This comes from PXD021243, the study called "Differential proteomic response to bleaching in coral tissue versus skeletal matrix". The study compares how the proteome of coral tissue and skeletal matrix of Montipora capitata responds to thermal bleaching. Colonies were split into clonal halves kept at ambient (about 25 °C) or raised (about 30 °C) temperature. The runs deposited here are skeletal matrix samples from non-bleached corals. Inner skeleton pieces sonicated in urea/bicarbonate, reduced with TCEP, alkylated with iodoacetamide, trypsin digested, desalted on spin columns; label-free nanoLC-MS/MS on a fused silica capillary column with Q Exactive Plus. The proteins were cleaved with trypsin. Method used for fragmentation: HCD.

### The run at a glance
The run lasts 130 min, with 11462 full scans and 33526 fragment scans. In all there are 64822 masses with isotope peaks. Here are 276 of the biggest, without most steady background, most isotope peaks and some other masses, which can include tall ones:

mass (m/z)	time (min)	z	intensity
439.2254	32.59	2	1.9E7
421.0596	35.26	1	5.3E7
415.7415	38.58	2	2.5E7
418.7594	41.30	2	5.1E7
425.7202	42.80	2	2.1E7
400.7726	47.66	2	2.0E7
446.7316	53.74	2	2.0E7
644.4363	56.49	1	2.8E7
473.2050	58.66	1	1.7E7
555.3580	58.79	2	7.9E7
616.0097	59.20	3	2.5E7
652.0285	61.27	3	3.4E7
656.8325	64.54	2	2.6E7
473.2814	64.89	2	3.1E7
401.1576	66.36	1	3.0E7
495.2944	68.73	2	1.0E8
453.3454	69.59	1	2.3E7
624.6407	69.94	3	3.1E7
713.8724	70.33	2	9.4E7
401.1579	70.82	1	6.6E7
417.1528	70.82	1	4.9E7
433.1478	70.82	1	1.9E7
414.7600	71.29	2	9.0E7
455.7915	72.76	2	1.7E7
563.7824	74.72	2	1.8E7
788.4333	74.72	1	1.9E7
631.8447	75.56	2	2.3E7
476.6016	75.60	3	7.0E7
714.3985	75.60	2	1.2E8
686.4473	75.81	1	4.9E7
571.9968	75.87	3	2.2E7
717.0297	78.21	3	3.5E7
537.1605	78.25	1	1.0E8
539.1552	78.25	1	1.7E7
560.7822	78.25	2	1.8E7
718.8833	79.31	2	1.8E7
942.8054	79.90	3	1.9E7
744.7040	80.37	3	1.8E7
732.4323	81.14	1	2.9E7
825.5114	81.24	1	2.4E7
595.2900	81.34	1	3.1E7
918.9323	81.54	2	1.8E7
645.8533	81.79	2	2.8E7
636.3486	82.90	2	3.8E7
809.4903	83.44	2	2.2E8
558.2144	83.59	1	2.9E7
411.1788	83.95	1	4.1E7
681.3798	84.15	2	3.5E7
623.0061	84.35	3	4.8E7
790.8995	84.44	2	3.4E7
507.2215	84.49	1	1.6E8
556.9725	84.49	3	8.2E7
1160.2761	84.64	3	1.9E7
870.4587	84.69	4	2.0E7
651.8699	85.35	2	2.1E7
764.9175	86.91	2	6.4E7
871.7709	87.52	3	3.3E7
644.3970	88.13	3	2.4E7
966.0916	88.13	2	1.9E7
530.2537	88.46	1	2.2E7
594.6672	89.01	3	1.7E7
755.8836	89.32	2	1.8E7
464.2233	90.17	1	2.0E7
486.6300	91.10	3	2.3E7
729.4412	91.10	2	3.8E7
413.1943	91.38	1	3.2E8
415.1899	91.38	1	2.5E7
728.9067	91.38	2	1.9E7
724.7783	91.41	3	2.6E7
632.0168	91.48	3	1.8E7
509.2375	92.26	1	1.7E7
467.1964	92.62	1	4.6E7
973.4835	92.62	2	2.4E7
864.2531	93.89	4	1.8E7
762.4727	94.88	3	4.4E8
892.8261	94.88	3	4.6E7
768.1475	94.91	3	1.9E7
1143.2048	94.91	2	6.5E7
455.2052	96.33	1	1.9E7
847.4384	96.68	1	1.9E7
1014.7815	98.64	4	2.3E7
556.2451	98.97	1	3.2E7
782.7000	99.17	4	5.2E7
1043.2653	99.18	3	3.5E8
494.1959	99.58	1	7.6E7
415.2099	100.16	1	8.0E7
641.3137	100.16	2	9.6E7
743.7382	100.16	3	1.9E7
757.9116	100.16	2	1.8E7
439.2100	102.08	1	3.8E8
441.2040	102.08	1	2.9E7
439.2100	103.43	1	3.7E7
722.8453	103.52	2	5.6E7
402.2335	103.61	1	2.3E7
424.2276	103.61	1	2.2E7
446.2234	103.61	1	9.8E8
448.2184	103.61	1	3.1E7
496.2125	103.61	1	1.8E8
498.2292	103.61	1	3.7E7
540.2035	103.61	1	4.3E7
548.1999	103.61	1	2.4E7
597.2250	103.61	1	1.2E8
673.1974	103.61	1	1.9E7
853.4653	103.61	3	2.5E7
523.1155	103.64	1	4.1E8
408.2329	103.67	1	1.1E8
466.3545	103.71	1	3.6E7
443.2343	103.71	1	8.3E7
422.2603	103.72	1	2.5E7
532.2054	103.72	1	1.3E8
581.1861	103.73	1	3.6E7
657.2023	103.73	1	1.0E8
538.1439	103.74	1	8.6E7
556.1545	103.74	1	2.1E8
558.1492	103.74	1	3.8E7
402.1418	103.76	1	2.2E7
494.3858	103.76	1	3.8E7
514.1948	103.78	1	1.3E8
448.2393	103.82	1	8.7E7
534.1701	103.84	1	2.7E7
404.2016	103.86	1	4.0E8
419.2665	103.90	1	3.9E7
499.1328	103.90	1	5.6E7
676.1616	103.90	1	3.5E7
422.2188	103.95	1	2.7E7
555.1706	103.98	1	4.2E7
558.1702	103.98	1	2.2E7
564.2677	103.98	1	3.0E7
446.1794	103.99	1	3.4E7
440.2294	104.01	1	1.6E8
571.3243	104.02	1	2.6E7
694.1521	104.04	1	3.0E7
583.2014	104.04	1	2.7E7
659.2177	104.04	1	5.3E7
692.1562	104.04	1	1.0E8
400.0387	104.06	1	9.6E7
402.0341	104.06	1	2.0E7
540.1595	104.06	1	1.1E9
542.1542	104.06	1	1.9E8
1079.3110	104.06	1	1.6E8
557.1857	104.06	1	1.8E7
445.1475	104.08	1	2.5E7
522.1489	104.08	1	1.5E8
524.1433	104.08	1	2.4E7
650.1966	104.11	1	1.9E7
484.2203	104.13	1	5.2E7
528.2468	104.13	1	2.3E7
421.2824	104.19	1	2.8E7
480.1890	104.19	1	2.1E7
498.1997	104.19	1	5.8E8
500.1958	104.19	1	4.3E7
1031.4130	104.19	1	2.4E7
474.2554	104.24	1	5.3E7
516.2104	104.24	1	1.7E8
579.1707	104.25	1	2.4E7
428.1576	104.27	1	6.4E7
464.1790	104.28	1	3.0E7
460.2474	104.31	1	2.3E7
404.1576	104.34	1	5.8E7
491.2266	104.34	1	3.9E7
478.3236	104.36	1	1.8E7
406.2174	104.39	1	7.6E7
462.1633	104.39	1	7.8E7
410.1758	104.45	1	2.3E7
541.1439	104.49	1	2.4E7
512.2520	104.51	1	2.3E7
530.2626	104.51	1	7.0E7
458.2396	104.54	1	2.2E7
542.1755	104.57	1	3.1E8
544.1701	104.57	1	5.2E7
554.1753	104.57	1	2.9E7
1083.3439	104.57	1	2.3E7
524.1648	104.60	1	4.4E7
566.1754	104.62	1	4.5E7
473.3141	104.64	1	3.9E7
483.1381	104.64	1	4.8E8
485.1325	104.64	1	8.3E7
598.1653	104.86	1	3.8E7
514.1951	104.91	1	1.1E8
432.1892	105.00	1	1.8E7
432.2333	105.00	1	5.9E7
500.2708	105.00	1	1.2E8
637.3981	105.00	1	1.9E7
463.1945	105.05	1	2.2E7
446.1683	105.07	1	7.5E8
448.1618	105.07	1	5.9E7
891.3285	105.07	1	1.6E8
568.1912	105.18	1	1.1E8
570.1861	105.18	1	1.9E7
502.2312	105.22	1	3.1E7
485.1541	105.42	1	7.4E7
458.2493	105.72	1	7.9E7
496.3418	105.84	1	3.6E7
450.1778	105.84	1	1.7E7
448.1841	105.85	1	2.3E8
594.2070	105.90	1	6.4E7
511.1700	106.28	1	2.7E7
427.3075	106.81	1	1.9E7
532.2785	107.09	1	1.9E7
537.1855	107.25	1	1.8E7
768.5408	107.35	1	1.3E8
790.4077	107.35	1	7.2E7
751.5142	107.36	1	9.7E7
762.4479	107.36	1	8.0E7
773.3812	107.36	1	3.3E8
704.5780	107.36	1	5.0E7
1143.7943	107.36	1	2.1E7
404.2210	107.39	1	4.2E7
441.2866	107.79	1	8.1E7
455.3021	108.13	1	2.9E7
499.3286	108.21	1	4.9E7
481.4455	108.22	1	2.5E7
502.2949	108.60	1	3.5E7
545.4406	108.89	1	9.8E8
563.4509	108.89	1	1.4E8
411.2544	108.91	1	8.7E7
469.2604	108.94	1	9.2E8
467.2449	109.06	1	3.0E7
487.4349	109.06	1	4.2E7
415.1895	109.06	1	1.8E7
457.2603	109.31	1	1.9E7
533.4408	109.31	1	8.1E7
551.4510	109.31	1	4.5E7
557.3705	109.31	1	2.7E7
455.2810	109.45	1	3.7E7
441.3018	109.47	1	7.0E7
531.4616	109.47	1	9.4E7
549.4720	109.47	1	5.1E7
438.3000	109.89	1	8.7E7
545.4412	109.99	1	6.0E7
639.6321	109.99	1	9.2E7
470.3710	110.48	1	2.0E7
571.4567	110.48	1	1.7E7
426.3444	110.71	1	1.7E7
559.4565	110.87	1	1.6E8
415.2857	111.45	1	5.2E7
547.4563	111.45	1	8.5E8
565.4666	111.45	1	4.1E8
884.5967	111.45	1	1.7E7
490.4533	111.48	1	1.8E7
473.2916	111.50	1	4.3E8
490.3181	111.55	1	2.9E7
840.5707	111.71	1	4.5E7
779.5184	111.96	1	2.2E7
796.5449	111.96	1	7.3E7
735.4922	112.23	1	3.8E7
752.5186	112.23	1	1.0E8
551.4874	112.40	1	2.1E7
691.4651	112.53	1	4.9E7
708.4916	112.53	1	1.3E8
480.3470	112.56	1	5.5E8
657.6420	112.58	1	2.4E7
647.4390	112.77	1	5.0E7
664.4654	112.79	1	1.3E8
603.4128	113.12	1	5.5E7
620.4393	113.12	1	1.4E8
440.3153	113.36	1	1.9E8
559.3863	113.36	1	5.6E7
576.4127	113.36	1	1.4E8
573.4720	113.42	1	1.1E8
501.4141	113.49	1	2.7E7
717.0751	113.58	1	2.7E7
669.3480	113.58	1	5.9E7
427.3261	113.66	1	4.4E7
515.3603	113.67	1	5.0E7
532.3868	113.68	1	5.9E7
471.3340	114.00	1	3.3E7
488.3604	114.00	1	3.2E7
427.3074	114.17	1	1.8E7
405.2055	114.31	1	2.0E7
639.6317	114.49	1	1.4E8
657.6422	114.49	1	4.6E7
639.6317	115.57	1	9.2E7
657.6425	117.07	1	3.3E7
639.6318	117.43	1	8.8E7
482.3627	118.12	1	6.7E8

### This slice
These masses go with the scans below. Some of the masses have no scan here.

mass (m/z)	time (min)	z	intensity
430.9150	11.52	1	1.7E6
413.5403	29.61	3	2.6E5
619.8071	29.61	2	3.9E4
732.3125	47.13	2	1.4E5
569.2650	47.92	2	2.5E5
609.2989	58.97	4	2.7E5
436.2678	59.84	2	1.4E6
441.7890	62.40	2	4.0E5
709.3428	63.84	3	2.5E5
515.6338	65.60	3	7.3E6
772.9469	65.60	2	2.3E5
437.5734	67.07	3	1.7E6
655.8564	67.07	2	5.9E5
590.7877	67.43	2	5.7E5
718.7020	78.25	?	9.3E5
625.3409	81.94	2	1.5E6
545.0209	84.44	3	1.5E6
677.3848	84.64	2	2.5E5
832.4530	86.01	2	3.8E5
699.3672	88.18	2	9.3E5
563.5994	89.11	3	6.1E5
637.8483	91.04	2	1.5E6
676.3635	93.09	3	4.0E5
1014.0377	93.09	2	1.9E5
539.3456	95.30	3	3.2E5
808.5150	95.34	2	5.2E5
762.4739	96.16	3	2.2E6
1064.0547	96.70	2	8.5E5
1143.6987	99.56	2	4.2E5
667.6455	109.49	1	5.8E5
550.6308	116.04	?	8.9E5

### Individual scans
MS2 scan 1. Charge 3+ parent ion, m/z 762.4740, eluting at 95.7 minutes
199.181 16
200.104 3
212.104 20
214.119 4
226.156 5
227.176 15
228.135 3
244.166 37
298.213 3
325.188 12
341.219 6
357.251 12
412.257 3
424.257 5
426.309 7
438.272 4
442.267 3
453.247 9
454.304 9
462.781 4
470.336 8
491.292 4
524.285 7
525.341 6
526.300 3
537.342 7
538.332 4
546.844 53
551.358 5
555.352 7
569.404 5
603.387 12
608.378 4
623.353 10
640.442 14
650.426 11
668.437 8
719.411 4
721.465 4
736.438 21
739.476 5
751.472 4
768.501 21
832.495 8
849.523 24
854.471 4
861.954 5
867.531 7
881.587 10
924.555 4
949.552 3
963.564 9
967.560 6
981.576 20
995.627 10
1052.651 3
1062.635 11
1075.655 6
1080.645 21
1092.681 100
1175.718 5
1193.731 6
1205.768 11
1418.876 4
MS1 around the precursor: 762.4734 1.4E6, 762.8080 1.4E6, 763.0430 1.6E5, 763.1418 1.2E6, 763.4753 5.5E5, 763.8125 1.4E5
Ranked matches:
#1 LLAGVTIAQGGVLPNIQAVLLPK (prob. 99%)
Peak identities: a2 199.181; int. AQ 200.104; int. PN 212.104; int. GGV 214.119; y2-H2O 226.156; b2 227.176; int. NI 228.135; y2 244.166; b3 298.213; int. LPN 325.188; int. LAGV 341.219; y3 357.251; int. IQAV 412.257; int. VLPN 424.257; a5 426.309; int. LPNI 438.272; int. PNIQ 453.247; b5 454.304; y4 470.336; int. PNIQA 524.285; b6-H2O 537.342; y10-NH3^2 538.332; y10^2 546.844; b6 555.352; y5 569.404; y11^2 603.387; int. PNIQAV 623.353; y6 640.442; b7-H2O 650.426; b7 668.437; b8-H2O 721.465; b8 739.476; y7-NH3 751.472; y7 768.501; b9-H2O 849.523; b9 867.531; y8 881.587; b10 924.555; b11-H2O 963.564; b11 981.576; y9 995.627; a12 1052.651; b12-H2O 1062.635; y10-NH3 1075.655; b12 1080.645; y10 1092.681; b13-H2O 1175.718; b13 1193.731; y11 1205.768; y14 1418.876

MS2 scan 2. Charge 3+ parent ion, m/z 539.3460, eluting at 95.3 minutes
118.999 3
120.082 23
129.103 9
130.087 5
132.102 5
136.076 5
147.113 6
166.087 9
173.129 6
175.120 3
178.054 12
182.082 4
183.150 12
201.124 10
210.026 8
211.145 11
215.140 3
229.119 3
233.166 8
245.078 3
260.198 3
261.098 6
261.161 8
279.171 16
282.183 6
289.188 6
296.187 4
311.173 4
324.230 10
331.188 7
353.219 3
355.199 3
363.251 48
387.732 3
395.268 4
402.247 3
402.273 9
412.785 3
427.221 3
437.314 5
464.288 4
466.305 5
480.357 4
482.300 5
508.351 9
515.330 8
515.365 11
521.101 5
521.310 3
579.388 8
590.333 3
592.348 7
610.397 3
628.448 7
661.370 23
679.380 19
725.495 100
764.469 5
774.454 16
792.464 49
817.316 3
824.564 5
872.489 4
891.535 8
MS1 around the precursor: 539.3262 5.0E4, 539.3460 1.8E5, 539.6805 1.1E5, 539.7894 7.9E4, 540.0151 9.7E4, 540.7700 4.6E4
Ranked matches:
#1 [Gln->pyro-Glu]-QAKPLASLVPLILAAK (prob. 99%)
Peak identities: y1-H2O 129.103; y1-NH3 130.087; y1 147.113; int. PL-CO 183.150; y2-NH3 201.124; int. PL 211.145; b5^2 261.161; int. PLA 282.183; y3 289.188; b3 311.173; int. PLI 324.230; b7-H2O^2 331.188; y7^2 363.251; b8-H2O^2 387.732; y4 402.273; y8^2 412.785; int. PLIL 437.314; int. PLASL 482.300; int. PLILA 508.351; b5 521.310; int. PLILAA 579.388; b6 592.348; y6 628.448; b7-H2O 661.370; b7 679.380; y7 725.495; a8 764.469; b8-H2O 774.454; b8 792.464; y8 824.564; b9 891.535

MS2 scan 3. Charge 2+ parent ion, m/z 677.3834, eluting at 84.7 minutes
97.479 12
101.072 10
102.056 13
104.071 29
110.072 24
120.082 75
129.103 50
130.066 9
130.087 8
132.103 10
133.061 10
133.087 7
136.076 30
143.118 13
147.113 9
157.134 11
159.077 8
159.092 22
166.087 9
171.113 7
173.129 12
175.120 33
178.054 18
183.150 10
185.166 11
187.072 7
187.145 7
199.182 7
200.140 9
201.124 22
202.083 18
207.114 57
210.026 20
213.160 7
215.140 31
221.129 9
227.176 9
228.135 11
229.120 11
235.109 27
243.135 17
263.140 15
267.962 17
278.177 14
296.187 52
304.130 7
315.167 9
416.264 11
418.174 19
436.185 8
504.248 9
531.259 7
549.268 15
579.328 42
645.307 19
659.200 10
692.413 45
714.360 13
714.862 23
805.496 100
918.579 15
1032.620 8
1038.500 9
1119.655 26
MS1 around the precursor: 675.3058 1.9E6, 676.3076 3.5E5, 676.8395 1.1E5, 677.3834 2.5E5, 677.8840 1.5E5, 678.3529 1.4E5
Ranked matches:
#1 SFSNILLYIQR (prob. 99%)
Peak identities: immonium Q 101.072; immonium F 120.082; immonium Y 136.076; y1 175.120; int. IL-CO 199.182; int. NI-CO 200.140; int. SN 202.083; a2 207.114; int. IL 227.176; int. NI 228.135; b2 235.109; b3-H2O 304.130; int. SNI 315.167; y3 416.264; b4-H2O 418.174; b4 436.185; b5-H2O 531.259; b5 549.268; y4 579.328; y5 692.413; y6 805.496; y7 918.579; y8 1032.620; y9 1119.655

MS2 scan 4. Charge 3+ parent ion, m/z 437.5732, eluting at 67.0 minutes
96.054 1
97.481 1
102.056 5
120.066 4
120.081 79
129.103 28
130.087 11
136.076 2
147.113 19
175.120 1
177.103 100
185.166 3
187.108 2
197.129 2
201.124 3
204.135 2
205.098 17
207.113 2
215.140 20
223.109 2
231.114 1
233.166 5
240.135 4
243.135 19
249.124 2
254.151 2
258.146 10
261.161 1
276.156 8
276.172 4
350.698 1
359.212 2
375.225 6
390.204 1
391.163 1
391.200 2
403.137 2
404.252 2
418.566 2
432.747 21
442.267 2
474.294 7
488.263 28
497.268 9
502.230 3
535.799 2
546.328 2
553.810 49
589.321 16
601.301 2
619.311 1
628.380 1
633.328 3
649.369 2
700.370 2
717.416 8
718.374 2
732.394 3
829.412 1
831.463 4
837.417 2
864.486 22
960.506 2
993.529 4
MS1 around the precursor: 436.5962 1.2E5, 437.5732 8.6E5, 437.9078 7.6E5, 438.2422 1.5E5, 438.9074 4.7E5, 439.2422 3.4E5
Ranked matches:
#1 GFLEFKDVVEK (prob. 99%)
Peak identities: immonium E 102.056; immonium F 120.081; y1-H2O 129.103; y1-NH3 130.087; y1 147.113; a2 177.103; b2 205.098; int. LE-CO 215.140; int. FL-CO 233.166; int. LE 243.135; y2-H2O 258.146; int. FL 261.161; y2 276.156; int. FK 276.172; y6-NH3^2 350.698; y6^2 359.212; y3 375.225; int. FLE 390.204; int. FKD 391.200; y10^3 418.566; y7^2 432.747; int. KDVV 442.267; y4 474.294; y8-H2O^2 488.263; y8^2 497.268; y9^2 553.810; y5 589.321; y6 717.416; b7 837.417; y7 864.486; y8 993.529

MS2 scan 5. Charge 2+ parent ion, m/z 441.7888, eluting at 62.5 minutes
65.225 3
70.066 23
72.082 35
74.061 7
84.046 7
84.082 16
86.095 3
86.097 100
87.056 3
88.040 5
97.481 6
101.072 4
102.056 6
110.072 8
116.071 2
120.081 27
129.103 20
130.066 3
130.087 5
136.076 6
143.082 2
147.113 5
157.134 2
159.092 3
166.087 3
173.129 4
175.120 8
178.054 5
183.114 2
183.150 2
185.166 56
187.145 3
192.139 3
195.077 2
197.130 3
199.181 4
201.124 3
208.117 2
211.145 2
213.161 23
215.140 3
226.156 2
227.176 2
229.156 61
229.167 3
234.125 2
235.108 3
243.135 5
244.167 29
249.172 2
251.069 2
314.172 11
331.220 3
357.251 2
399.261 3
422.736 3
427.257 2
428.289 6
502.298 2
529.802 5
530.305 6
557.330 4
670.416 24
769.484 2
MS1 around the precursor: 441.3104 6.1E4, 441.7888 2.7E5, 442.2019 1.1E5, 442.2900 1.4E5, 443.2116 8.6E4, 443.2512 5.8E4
Ranked matches:
#1 LVLEALPK (prob. 95%)
Peak identities: immonium P 70.066; immonium V 72.082; immonium E-H2O 84.046; immonium K-NH3 84.082; immonium L/I 86.097; immonium E 102.056; y1-H2O 129.103; y1-NH3 130.087; y1 147.113; int. LP-CO 183.150; a2 185.166; int. LP 211.145; b2 213.161; int. LE-CO 215.140; y2-H2O 226.156; int. LE 243.135; y2 244.167; int. LEA 314.172; y3 357.251; int. LEAL 427.257; y4 428.289; y5 557.330; y6 670.416; y7 769.484

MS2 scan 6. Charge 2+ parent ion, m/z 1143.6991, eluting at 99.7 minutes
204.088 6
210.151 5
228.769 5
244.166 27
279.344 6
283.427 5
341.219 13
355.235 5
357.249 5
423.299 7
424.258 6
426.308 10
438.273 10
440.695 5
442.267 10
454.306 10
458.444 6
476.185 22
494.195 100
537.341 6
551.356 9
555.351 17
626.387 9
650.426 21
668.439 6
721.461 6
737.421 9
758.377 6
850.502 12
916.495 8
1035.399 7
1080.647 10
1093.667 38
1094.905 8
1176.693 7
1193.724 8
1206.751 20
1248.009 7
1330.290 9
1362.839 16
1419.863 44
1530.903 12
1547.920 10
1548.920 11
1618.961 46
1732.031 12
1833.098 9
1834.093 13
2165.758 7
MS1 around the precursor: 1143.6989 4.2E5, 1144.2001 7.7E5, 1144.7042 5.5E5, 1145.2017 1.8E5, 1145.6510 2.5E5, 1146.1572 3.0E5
Relative to scan 1, the neutral mass is about 0.98 Da heavier. The peaks in common include scan 1's b5, b6, b7, b12, b13, y2 and y3. Moved by the same mass: that scan's y10 to 1093.667, y11 to 1206.751, y14 to 1419.863.
Ranked matches:
#1 LLAGVTIAQGGVLPN[Deamidated]IQAVLLPK (prob. 60%)
#2 LLAGVTIAQGGVLPNIQ[Deamidated]AVLLPK (prob. 30%)
The peaks do not settle the modification site.
Peak identities, taking the likeliest candidate: y2 244.166; int. LAGV 341.219; b4 355.235; y3 357.249; int. VLLP 423.299; a5 426.308; b5 454.306; b6-H2O 537.341; b6 555.351; b7-H2O 650.426; b7 668.439; b8-H2O 721.461; b9-NH3 850.502; b12 1080.647; y10 1093.667; b13-NH3 1176.693; b13 1193.724; y11 1206.751; y13 1362.839; y14 1419.863; y15-NH3 1530.903; y15 1547.920; y15 M+1 1548.920; y16 1618.961; y17 1732.031; y18 1833.098; y18 M+1 1834.093

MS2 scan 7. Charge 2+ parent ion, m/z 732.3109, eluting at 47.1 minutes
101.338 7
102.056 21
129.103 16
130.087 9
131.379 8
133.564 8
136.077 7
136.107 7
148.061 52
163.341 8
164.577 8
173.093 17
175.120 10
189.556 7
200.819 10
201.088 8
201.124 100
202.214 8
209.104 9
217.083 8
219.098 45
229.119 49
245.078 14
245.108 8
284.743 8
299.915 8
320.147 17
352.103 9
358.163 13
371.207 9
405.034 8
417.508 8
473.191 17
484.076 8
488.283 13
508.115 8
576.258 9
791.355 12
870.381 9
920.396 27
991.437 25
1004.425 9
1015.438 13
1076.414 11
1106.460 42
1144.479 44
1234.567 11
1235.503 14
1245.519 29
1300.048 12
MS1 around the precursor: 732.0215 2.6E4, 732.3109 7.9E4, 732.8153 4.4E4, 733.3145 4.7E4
Ranked matches:
#1 DLEDAEDRAETAE (prob. 99%)
Peak identities: immonium E 102.056; y1 148.061; int. TA 173.093; y2-H2O 201.088; a2 201.124; int. ED-CO 217.083; y2 219.098; b2 229.119; int. ED 245.078; y3 320.147; b3 358.163; b4 473.191; y7 791.355; y8 920.396; y9 991.437; b9 1015.438; y10 1106.460; b10 1144.479; y11 1235.503; b11 1245.519

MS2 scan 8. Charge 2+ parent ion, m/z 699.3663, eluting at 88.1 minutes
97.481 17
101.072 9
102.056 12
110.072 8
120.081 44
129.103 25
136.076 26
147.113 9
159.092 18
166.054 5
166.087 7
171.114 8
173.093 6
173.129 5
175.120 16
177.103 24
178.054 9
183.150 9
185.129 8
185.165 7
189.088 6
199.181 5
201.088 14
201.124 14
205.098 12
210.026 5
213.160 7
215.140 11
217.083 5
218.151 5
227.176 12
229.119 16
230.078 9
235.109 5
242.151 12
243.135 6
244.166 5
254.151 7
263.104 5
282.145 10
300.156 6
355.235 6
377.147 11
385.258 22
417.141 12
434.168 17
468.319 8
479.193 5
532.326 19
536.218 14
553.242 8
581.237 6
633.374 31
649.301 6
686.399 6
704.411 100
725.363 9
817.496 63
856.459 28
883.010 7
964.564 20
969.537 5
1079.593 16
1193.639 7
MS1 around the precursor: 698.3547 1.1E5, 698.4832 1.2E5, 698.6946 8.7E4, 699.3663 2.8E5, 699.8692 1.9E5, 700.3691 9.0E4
Ranked matches:
#1 GFNDFIATFPLR (prob. 99%)
Peak identities: immonium F 120.081; int. AT 173.093; y1 175.120; a2 177.103; int. IA 185.129; b2 205.098; int. ND 230.078; int. DF-CO 235.109; int. DF 263.104; int. FND 377.147; y3 385.258; b4-NH3 417.141; b4 434.168; y4 532.326; a5 553.242; b5 581.237; y5 633.374; y6-H2O 686.399; y6 704.411; y7 817.496; y8 964.564; y9 1079.593; y10 1193.639

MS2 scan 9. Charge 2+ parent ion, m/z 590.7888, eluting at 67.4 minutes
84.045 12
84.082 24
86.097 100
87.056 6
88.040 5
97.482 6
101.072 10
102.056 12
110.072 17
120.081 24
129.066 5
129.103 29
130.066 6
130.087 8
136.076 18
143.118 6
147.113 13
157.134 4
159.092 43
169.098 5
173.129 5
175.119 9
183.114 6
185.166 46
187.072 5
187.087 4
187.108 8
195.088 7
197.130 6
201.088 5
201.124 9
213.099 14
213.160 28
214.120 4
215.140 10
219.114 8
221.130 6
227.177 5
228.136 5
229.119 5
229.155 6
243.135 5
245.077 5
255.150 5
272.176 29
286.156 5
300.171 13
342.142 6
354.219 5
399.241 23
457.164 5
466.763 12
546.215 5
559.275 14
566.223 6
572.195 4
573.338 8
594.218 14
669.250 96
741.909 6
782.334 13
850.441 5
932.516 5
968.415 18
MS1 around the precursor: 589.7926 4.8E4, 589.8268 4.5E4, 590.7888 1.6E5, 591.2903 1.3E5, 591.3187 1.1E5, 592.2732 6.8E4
Ranked matches:
#1 LVWIPDDEHG (prob. 99%)
Peak identities: immonium E-H2O 84.045; immonium L/I 86.097; immonium D 88.040; immonium E 102.056; immonium H 110.072; immonium W 159.092; a2 185.166; y2-H2O 195.088; y2 213.099; b2 213.160; int. DE 245.077; int. WI-CO 272.176; int. VW 286.156; int. WI 300.171; y3 342.142; b3 399.241; y4 457.164; y5 572.195; int. PDDEH 594.218; y6 669.250; y7 782.334; y8 968.415

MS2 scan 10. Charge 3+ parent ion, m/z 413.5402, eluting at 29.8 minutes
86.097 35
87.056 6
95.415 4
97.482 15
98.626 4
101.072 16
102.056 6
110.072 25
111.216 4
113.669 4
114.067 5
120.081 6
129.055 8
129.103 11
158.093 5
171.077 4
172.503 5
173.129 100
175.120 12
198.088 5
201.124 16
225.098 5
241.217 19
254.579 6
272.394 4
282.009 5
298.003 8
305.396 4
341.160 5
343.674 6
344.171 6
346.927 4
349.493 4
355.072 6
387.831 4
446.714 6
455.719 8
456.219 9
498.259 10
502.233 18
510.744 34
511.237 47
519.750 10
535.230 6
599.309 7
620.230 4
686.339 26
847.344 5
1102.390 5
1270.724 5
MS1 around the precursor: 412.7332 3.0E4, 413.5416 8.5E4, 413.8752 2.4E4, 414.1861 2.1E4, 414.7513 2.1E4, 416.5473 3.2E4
Ranked matches:
#1 SLQSHSTHWR (prob. 99%)
Peak identities: immonium L/I 86.097; immonium Q 101.072; immonium H 110.072; y1-NH3 158.093; a2 173.129; y1 175.120; b2 201.124; int. SH 225.098; y5^2 343.674; y2-NH3 344.171; y7-H2O^2 446.714; y7^2 455.719; y3 498.259; y8-H2O^2 510.744; y8-NH3^2 511.237; y8^2 519.750; y4 599.309; y5 686.339

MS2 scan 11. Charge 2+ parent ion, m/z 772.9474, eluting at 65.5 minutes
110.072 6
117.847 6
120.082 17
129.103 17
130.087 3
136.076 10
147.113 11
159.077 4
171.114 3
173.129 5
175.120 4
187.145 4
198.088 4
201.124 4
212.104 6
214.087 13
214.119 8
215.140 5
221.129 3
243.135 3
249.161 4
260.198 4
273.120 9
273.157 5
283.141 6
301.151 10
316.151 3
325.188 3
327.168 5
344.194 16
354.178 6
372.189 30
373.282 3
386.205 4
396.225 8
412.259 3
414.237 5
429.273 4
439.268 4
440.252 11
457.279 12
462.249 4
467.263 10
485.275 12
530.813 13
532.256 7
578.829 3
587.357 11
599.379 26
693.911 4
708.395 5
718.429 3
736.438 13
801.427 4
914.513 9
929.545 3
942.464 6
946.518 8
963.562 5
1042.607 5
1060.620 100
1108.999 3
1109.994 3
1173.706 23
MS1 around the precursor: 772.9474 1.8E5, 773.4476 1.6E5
Ranked matches:
#1 ASGGVLPNIHPELLK (prob. 99%)
Peak identities: immonium H 110.072; y1-H2O 129.103; y1-NH3 130.087; y1 147.113; b2 159.077; b3-H2O 198.088; int. PN 212.104; int. GGV 214.119; int. EL-CO 215.140; int. EL 243.135; y2 260.198; b4 273.120; int. SGGV 301.151; int. LPN 325.188; a5 344.194; b5-H2O 354.178; b5 372.189; y3 373.282; a6 457.279; int. PNIH 462.249; b6-H2O 467.263; b6 485.275; y9^2 530.813; y10^2 587.357; y5 599.379; y13^2 693.911; y6-H2O 718.429; y6 736.438; b10 946.518; y8 963.562; y9-H2O 1042.607; y9 1060.620; y10 1173.706

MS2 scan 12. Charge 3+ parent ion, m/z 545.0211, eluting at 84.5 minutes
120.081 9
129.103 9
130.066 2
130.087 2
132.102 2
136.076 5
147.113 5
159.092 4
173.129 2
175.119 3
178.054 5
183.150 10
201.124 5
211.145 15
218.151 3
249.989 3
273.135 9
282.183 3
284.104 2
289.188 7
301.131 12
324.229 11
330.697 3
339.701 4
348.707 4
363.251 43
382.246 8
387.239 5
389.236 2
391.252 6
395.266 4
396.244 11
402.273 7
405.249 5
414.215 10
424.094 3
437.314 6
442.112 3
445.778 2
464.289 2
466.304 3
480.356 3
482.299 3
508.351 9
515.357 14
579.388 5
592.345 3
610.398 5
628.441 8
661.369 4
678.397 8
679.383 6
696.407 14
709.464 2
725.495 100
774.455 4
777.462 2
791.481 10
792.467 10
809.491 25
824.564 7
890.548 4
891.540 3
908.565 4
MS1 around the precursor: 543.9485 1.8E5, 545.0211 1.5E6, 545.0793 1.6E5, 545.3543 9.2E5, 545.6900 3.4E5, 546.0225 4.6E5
Relative to scan 2, the neutral mass is about 17.03 Da heavier. The peaks in common include scan 2's y1, y3, y4, y6, y7, y7^2 and y8. Shifted by that mass: that scan's b7 to 696.407, b8 to 809.491, b9 to 908.565.
Ranked matches:
#1 QAKPLASLVPLILAAK (prob. 99%)
Peak identities: y1-H2O 129.103; y1-NH3 130.087; y1 147.113; int. PL-CO 183.150; y2-NH3 201.124; int. PL 211.145; y2 218.151; int. PLA 282.183; y3 289.188; int. PLI 324.229; b7-H2O^2 339.701; b7^2 348.707; y7^2 363.251; b8-H2O^2 396.244; y4 402.273; b8^2 405.249; int. PLIL 437.314; b9-H2O^2 445.778; int. PLASL 482.299; int. PLILA 508.351; y5 515.357; int. PLILAA 579.388; b6-NH3 592.345; y6 628.441; b7-H2O 678.397; b7-NH3 679.383; b7 696.407; y7 725.495; b8-H2O 791.481; b8-NH3 792.467; b8 809.491; y8 824.564; b9-H2O 890.548; b9-NH3 891.540; b9 908.565

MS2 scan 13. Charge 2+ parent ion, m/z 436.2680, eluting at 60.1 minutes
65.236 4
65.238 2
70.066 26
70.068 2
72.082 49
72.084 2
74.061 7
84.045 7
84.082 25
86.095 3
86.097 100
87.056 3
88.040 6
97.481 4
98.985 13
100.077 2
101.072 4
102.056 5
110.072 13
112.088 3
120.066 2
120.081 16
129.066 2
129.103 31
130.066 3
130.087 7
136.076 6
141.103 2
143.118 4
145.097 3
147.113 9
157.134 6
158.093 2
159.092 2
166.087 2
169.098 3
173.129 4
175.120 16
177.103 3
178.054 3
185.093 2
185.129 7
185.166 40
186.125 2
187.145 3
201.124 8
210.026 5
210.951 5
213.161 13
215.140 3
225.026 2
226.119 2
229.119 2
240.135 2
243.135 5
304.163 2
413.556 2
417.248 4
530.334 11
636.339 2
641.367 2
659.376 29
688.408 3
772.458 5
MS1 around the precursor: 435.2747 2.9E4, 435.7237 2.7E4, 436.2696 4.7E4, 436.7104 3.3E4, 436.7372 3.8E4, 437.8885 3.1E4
Ranked matches:
#1 VLELIER (prob. 30%)
#2 VIELLER (prob. 30%)
#3 VLELLER (prob. 30%)
Mass alone cannot separate the I and L versions.
Peak identities, taking the likeliest candidate: immonium V 72.082; immonium E-H2O 84.045; immonium L/I 86.097; immonium E 102.056; immonium R-NH3 112.088; y1-NH3 158.093; y1 175.120; a2 185.166; b2 213.161; int. LE-CO 215.140; int. LE 243.135; y2 304.163; y3 417.248; y4 530.334; y5-H2O 641.367; y5 659.376; y6 772.458

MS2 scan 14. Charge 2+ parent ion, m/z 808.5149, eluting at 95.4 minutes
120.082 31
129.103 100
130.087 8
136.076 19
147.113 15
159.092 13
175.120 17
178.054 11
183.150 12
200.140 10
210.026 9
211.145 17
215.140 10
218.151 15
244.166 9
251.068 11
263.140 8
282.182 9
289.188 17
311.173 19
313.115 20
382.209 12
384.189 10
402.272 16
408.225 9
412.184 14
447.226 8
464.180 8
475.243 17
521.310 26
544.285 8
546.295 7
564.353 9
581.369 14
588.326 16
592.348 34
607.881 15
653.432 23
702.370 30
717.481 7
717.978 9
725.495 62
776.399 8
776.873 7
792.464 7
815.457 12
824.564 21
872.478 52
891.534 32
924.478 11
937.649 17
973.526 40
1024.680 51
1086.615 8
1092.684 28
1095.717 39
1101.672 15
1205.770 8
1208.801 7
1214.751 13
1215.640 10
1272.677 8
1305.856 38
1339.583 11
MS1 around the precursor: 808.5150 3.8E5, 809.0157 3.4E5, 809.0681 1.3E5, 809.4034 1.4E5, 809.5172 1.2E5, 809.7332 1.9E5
Same neutral mass as scan 2, in a different charge state and at about the same time. The peaks in common include scan 2's b6, b8, b9, y1, y3, y4, y7 and y8.
Ranked matches:
#1 [Gln->pyro-Glu]-QAKPLASLVPLILAAK (prob. 99%)
Peak identities: y1-H2O 129.103; y1-NH3 130.087; y1 147.113; int. PL-CO 183.150; y2-H2O 200.140; int. PL 211.145; y2 218.151; int. PLA 282.182; y3 289.188; b3 311.173; y4 402.272; b4 408.225; b5 521.310; a6 564.353; int. PLASLV 581.369; b6 592.348; b12^2 607.881; y13^2 653.432; y14^2 717.481; y14^2 M+1 717.978; y7 725.495; b8 792.464; y8 824.564; b9 891.534; y9 937.649; y10 1024.680; y11 1095.717; b11 1101.672; y12 1208.801; b12 1214.751; y13 1305.856

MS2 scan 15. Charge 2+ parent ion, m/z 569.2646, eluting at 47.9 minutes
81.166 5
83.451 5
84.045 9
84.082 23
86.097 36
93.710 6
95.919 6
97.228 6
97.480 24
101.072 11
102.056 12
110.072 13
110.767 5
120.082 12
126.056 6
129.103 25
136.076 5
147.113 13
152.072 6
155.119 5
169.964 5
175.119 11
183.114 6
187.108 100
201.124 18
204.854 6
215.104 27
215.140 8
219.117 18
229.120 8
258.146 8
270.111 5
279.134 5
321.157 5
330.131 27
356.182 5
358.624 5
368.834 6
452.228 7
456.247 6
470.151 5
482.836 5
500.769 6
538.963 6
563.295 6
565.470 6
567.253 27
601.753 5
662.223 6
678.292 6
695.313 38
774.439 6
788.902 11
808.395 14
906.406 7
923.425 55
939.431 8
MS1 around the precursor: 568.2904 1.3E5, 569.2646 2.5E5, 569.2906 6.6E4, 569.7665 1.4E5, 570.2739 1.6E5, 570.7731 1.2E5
Ranked matches:
#1 DVDLQDNYR (prob. 99%)
Peak identities: immonium Q-NH3 84.045; immonium L/I 86.097; immonium Q 101.072; immonium Y 136.076; y1 175.119; a2 187.108; int. DL-CO 201.124; b2 215.104; int. DL 229.120; y2-NH3 321.157; b3 330.131; y3 452.228; int. VDLQ 456.247; y4 567.253; y5-NH3 678.292; y5 695.313; y6 808.395; y7-NH3 906.406; y7 923.425

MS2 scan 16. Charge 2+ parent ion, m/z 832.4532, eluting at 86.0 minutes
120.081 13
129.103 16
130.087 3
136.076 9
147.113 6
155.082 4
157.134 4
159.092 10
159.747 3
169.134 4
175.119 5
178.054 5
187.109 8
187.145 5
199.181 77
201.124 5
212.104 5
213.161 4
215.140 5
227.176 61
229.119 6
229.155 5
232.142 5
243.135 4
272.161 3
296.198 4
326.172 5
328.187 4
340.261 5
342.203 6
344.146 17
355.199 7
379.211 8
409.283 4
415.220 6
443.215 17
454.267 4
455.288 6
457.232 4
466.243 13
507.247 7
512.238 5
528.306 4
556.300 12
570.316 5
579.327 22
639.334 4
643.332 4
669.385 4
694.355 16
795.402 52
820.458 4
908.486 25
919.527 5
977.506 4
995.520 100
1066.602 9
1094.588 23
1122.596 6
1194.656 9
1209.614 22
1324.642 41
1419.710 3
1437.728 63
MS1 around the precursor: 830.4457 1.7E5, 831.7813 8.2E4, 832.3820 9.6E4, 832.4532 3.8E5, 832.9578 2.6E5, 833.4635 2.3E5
Ranked matches:
#1 IILDDVSITDLSFGR (prob. 99%)
Peak identities: immonium F 120.081; y1 175.119; int. VS 187.109; int. IT-CO 187.145; a2 199.181; int. SI 201.124; int. IT 215.140; b2 227.176; int. LD 229.119; y2 232.142; b3 340.261; int. ILD 342.203; int. LDD 344.146; y3 379.211; int. DVSI 415.220; int. LDDV 443.215; b4 455.288; int. ILDD 457.232; y4 466.243; b5 570.316; y5 579.327; b6 669.385; y6 694.355; y7 795.402; y8 908.486; y9-H2O 977.506; y9 995.520; y10 1094.588; y11 1209.614; y12 1324.642; y13-H2O 1419.710; y13 1437.728

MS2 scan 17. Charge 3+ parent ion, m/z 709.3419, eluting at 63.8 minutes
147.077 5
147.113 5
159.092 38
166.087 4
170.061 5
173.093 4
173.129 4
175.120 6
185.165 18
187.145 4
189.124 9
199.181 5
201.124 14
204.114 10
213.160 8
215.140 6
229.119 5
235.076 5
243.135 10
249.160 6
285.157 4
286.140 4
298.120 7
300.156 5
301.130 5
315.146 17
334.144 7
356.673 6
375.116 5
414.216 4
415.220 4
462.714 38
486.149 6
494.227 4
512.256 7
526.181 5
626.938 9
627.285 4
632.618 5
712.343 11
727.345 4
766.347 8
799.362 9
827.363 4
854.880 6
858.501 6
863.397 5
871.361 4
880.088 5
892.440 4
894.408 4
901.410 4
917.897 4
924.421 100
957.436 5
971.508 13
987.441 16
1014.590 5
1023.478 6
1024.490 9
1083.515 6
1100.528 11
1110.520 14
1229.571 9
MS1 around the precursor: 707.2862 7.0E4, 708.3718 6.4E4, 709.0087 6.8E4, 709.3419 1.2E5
Ranked matches:
#1 VLWQGSDDLSVPDAEHEAR selected as M+2 (prob. 99%)
Peak identities: immonium W 159.092; int. LS-CO 173.129; y1 175.120; a2 185.165; int. LS 201.124; b2 213.160; int. DL 229.119; int. WQ 315.146; y6^2 356.673; int. GSDD 375.116; int. DLSV 415.220; y8^2 462.714; y4 512.256; y6 712.343; y15^2 799.362; y7 827.363; y16-NH3^2 854.880; y16^2 863.397; b8 901.410; y8 924.421; y9 1023.478; y9 M+1 1024.490; b10-H2O 1083.515; y10 1110.520

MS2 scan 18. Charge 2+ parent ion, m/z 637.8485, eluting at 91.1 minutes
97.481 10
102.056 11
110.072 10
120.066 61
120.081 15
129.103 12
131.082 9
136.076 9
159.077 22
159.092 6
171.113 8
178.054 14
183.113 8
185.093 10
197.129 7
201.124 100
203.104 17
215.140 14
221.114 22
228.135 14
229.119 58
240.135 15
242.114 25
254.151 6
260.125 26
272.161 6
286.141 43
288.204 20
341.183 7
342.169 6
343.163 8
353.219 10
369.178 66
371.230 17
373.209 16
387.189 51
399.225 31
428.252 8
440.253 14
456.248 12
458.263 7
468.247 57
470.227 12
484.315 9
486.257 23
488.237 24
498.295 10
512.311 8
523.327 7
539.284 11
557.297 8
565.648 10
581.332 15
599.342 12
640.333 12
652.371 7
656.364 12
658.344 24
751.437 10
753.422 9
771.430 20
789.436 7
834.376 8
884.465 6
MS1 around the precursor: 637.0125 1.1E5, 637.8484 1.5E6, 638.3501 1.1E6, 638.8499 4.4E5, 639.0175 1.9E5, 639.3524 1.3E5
Ranked matches:
#1 EEKVIGLTEEK (prob. 65%)
Peak identities: a1 102.056; y1-H2O 129.103; int. GLT-H2O 254.151; int. GLT 272.161; b3-H2O 369.178; b3 387.189; a4 458.263; b4-H2O 468.247; b4 486.257; y4-H2O 488.237; b5-H2O 581.332; b5 599.342; b6 656.364; y6-H2O 658.344; b7-H2O 751.437; y7-H2O 771.430; y7 789.436

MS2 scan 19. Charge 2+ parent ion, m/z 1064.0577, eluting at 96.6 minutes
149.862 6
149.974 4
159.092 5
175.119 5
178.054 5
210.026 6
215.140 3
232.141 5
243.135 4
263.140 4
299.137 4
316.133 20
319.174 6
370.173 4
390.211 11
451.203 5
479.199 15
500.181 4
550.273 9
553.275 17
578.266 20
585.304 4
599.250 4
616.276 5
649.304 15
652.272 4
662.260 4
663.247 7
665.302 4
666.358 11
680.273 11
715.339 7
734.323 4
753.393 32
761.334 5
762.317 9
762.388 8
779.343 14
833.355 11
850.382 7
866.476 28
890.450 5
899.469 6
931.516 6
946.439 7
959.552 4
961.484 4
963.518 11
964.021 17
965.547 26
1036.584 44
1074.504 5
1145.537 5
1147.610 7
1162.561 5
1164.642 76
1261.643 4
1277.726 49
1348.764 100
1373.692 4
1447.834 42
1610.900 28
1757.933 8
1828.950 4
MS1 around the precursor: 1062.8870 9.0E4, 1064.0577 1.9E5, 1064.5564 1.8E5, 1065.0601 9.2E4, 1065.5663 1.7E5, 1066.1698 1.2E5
Ranked matches:
#1 NSPAM[Oxidation]YVAIQAVLSLYASGR (prob. 99%)
Peak identities: y1 175.119; y2 232.141; int. YV 263.140; b3 299.137; int. PAM[Oxidation] 316.133; y3 319.174; b4 370.173; y4 390.211; int. PAM[Oxidation]Y 479.199; b5-NH3 500.181; y5 553.275; int. PAM[Oxidation]YV 578.266; b6-CH4SO 616.276; int. PAM[Oxidation]YVA 649.304; b6-H2O 662.260; b6-NH3 663.247; y6 666.358; b6 680.273; b7-CH4SO 715.339; y7 753.393; b7-H2O 761.334; b7-NH3 762.317; b7 779.343; b8-NH3 833.355; b8 850.382; y8 866.476; b9-CH4SO 899.469; y18-CH4SO^2 931.516; b9-NH3 946.439; y18^2 963.518; y18^2 M+1 964.021; y9 965.547; y10 1036.584; b10-NH3 1074.504; b11-NH3 1145.537; y11-NH3 1147.610; b11 1162.561; y11 1164.642; y12 1277.726; y13 1348.764; y14 1447.834; y15 1610.900; y16 1757.933

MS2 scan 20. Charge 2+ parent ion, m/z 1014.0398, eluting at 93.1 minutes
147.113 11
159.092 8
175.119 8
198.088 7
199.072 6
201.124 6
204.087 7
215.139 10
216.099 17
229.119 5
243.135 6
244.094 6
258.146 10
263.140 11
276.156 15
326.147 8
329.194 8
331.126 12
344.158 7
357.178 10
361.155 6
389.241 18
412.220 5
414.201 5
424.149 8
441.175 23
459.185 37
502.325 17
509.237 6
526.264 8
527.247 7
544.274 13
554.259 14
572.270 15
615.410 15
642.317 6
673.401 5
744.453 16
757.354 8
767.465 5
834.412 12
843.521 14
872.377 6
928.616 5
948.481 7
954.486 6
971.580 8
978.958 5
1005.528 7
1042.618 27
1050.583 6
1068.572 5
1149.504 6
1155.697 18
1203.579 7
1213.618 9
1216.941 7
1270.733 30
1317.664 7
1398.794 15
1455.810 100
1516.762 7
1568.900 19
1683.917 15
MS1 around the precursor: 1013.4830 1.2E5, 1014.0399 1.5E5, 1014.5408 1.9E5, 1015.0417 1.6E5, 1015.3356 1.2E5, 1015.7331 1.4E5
Ranked matches:
#1 AGSQDIGQDLAQVELLIEK (prob. 99%)
Peak identities: y1 147.113; b3-H2O 198.088; int. DI-CO 201.124; int. EL-CO 215.139; b3 216.099; int. DI 229.119; int. EL 243.135; int. QD 244.094; y2-H2O 258.146; y2 276.156; b4-H2O 326.147; int. SQD 331.126; b4 344.158; int. QDI 357.178; y3 389.241; int. QDIG 414.201; b5-H2O 441.175; b5 459.185; y4 502.325; a6 544.274; b6-H2O 554.259; b6 572.270; y5 615.410; y6 744.453; b8 757.354; y7 843.521; b9 872.377; y8 971.580; p-NH3^2 1005.528; y9 1042.618; y10 1155.697; y11 1270.733; y12 1398.794; y13 1455.810; y14 1568.900; y15 1683.917

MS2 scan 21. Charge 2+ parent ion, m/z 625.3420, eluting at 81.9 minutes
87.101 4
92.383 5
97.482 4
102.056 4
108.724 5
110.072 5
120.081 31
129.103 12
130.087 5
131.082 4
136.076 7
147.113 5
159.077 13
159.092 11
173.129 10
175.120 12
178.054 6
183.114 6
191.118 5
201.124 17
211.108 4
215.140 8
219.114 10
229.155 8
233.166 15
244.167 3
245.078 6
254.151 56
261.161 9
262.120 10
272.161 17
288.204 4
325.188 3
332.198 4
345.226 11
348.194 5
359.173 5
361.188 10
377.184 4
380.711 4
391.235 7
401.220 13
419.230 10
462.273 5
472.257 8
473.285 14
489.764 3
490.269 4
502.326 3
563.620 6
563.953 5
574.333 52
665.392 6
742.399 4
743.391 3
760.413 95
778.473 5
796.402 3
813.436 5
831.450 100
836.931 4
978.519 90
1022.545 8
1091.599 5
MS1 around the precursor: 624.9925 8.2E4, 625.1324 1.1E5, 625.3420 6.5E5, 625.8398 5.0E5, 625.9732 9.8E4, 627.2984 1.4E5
Ranked matches:
#1 ASIFAWTQGLR (prob. 99%)
Peak identities: immonium F 120.081; a2 131.082; b2 159.077; immonium W 159.092; int. SI-CO 173.129; y1 175.120; int. SI-H2O 183.114; int. FA-CO 191.118; int. SI 201.124; int. FA 219.114; int. IF-CO 233.166; a3 244.167; b3-H2O 254.151; int. IF 261.161; b3 272.161; y2 288.204; int. IFA 332.198; y3 345.226; int. SIF 348.194; int. AWT 359.173; y6^2 380.711; a4 391.235; b4-H2O 401.220; b4 419.230; a5 462.273; b5-H2O 472.257; y4 473.285; y8^2 489.764; b5 490.269; y5 574.333; y6-H2O 742.399; y6-NH3 743.391; y6 760.413; y7-H2O 813.436; y7 831.450; y8 978.519; y9 1091.599

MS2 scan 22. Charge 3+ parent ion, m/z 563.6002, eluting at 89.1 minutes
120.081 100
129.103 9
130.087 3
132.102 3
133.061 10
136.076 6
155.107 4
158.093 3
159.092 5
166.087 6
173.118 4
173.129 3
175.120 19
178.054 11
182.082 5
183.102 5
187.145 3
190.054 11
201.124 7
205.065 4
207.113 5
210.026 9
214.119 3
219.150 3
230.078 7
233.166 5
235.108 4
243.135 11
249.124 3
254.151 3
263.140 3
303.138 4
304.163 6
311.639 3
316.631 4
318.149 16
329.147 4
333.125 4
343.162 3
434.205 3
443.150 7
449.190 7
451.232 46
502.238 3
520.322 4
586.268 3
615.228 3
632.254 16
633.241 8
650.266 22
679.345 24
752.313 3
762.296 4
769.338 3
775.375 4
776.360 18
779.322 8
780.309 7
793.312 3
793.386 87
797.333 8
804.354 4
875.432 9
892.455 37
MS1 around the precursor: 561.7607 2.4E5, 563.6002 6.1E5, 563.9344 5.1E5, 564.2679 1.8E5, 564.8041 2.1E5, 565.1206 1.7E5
Ranked matches:
#1 M[Oxidation]GIMNSFVNDIFER (prob. 99%)
Peak identities: immonium F 120.081; y1-NH3 158.093; y1 175.120; b2 205.065; int. SF-CO 207.113; int. VN 214.119; int. ND 230.078; int. SF 235.108; b3-CH4SO 254.151; y2 304.163; b3 318.149; int. VND 329.147; int. MNS 333.125; int. NDI 343.162; y3-NH3 434.205; b4 449.190; y3 451.232; b6-CH4SO 586.268; b6-H2O 632.254; b6-NH3 633.241; b6 650.266; y5 679.345; a7 769.338; y6-H2O 775.375; y6-NH3 776.360; b7-H2O 779.322; b7-NH3 780.309; y6 793.386; b7 797.333; y7-NH3 875.432; y7 892.455

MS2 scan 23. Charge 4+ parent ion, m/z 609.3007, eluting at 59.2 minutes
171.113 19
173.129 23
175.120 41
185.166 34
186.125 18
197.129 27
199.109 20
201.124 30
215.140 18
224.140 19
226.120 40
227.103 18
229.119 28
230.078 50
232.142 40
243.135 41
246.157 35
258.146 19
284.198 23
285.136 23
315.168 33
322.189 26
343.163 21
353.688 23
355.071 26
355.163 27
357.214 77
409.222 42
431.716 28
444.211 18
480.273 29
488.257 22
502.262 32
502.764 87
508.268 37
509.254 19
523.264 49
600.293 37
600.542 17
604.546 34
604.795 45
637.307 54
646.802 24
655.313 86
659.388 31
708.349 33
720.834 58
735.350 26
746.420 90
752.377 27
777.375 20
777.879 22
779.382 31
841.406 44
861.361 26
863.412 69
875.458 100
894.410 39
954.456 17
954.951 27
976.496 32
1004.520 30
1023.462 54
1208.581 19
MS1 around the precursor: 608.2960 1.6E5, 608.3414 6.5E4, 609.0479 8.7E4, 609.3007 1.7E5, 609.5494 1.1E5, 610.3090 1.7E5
Ranked matches:
#1 QLFHPEQLMTGKEDAANNYAR selected as M+1 (prob. 99%)
Peak identities: y1 175.120; int. GK 186.125; int. PE-CO 199.109; b2-H2O 224.140; int. PE 227.103; y2 246.157; int. KE 258.146; int. FH 285.136; int. GKE 315.168; int. PEQ 355.163; y3 409.222; b7-H2O^2 431.716; int. KEDA 444.211; b8-H2O^2 488.257; b4-H2O 508.268; b4-NH3 509.254; y4 523.264; p-H2O^4 604.546; y11^2 604.795; y5 637.307; y12-NH3^2 646.802; y12^2 655.313; y6 708.349; y13^2 720.834; b6-NH3 735.350; b6 752.377; y14^2 777.375; y14^2 M+1 777.879; y7 779.382; y15^2 841.406; y8 894.410; y17^2 954.456; y17^2 M+1 954.951; b8-NH3 976.496; y9 1023.462; y11 1208.581

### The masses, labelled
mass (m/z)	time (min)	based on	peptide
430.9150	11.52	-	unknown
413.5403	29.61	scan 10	SLQSHSTHWR
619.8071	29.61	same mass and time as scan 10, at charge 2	SLQSHSTHWR
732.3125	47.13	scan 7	DLEDAEDRAETAE
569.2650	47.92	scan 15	DVDLQDNYR
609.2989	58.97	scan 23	QLFHPEQLMTGKEDAANNYAR selected as M+1
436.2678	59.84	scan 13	VLELIER (I or L uncertain)
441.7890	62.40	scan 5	LVLEALPK
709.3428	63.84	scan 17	VLWQGSDDLSVPDAEHEAR selected as M+2
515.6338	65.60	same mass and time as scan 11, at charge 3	ASGGVLPNIHPELLK
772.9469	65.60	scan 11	ASGGVLPNIHPELLK
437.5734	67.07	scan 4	GFLEFKDVVEK
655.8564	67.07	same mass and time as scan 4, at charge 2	GFLEFKDVVEK
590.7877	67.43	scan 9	LVWIPDDEHG
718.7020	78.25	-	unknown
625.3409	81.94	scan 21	ASIFAWTQGLR
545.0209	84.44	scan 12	QAKPLASLVPLILAAK
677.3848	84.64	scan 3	SFSNILLYIQR
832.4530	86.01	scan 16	IILDDVSITDLSFGR
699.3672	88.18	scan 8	GFNDFIATFPLR
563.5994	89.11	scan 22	M[Oxidation]GIMNSFVNDIFER
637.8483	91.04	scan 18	EEKVIGLTEEK (uncertain)
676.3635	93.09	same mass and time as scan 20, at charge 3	AGSQDIGQDLAQVELLIEK
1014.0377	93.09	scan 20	AGSQDIGQDLAQVELLIEK
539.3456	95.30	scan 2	[Gln->pyro-Glu]-QAKPLASLVPLILAAK
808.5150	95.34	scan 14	[Gln->pyro-Glu]-QAKPLASLVPLILAAK
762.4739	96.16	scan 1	LLAGVTIAQGGVLPNIQAVLLPK
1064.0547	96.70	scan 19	NSPAM[Oxidation]YVAIQAVLSLYASGR
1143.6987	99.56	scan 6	LLAGVTIAQGGVLPN[Deamidated]IQAVLLPK (site uncertain)
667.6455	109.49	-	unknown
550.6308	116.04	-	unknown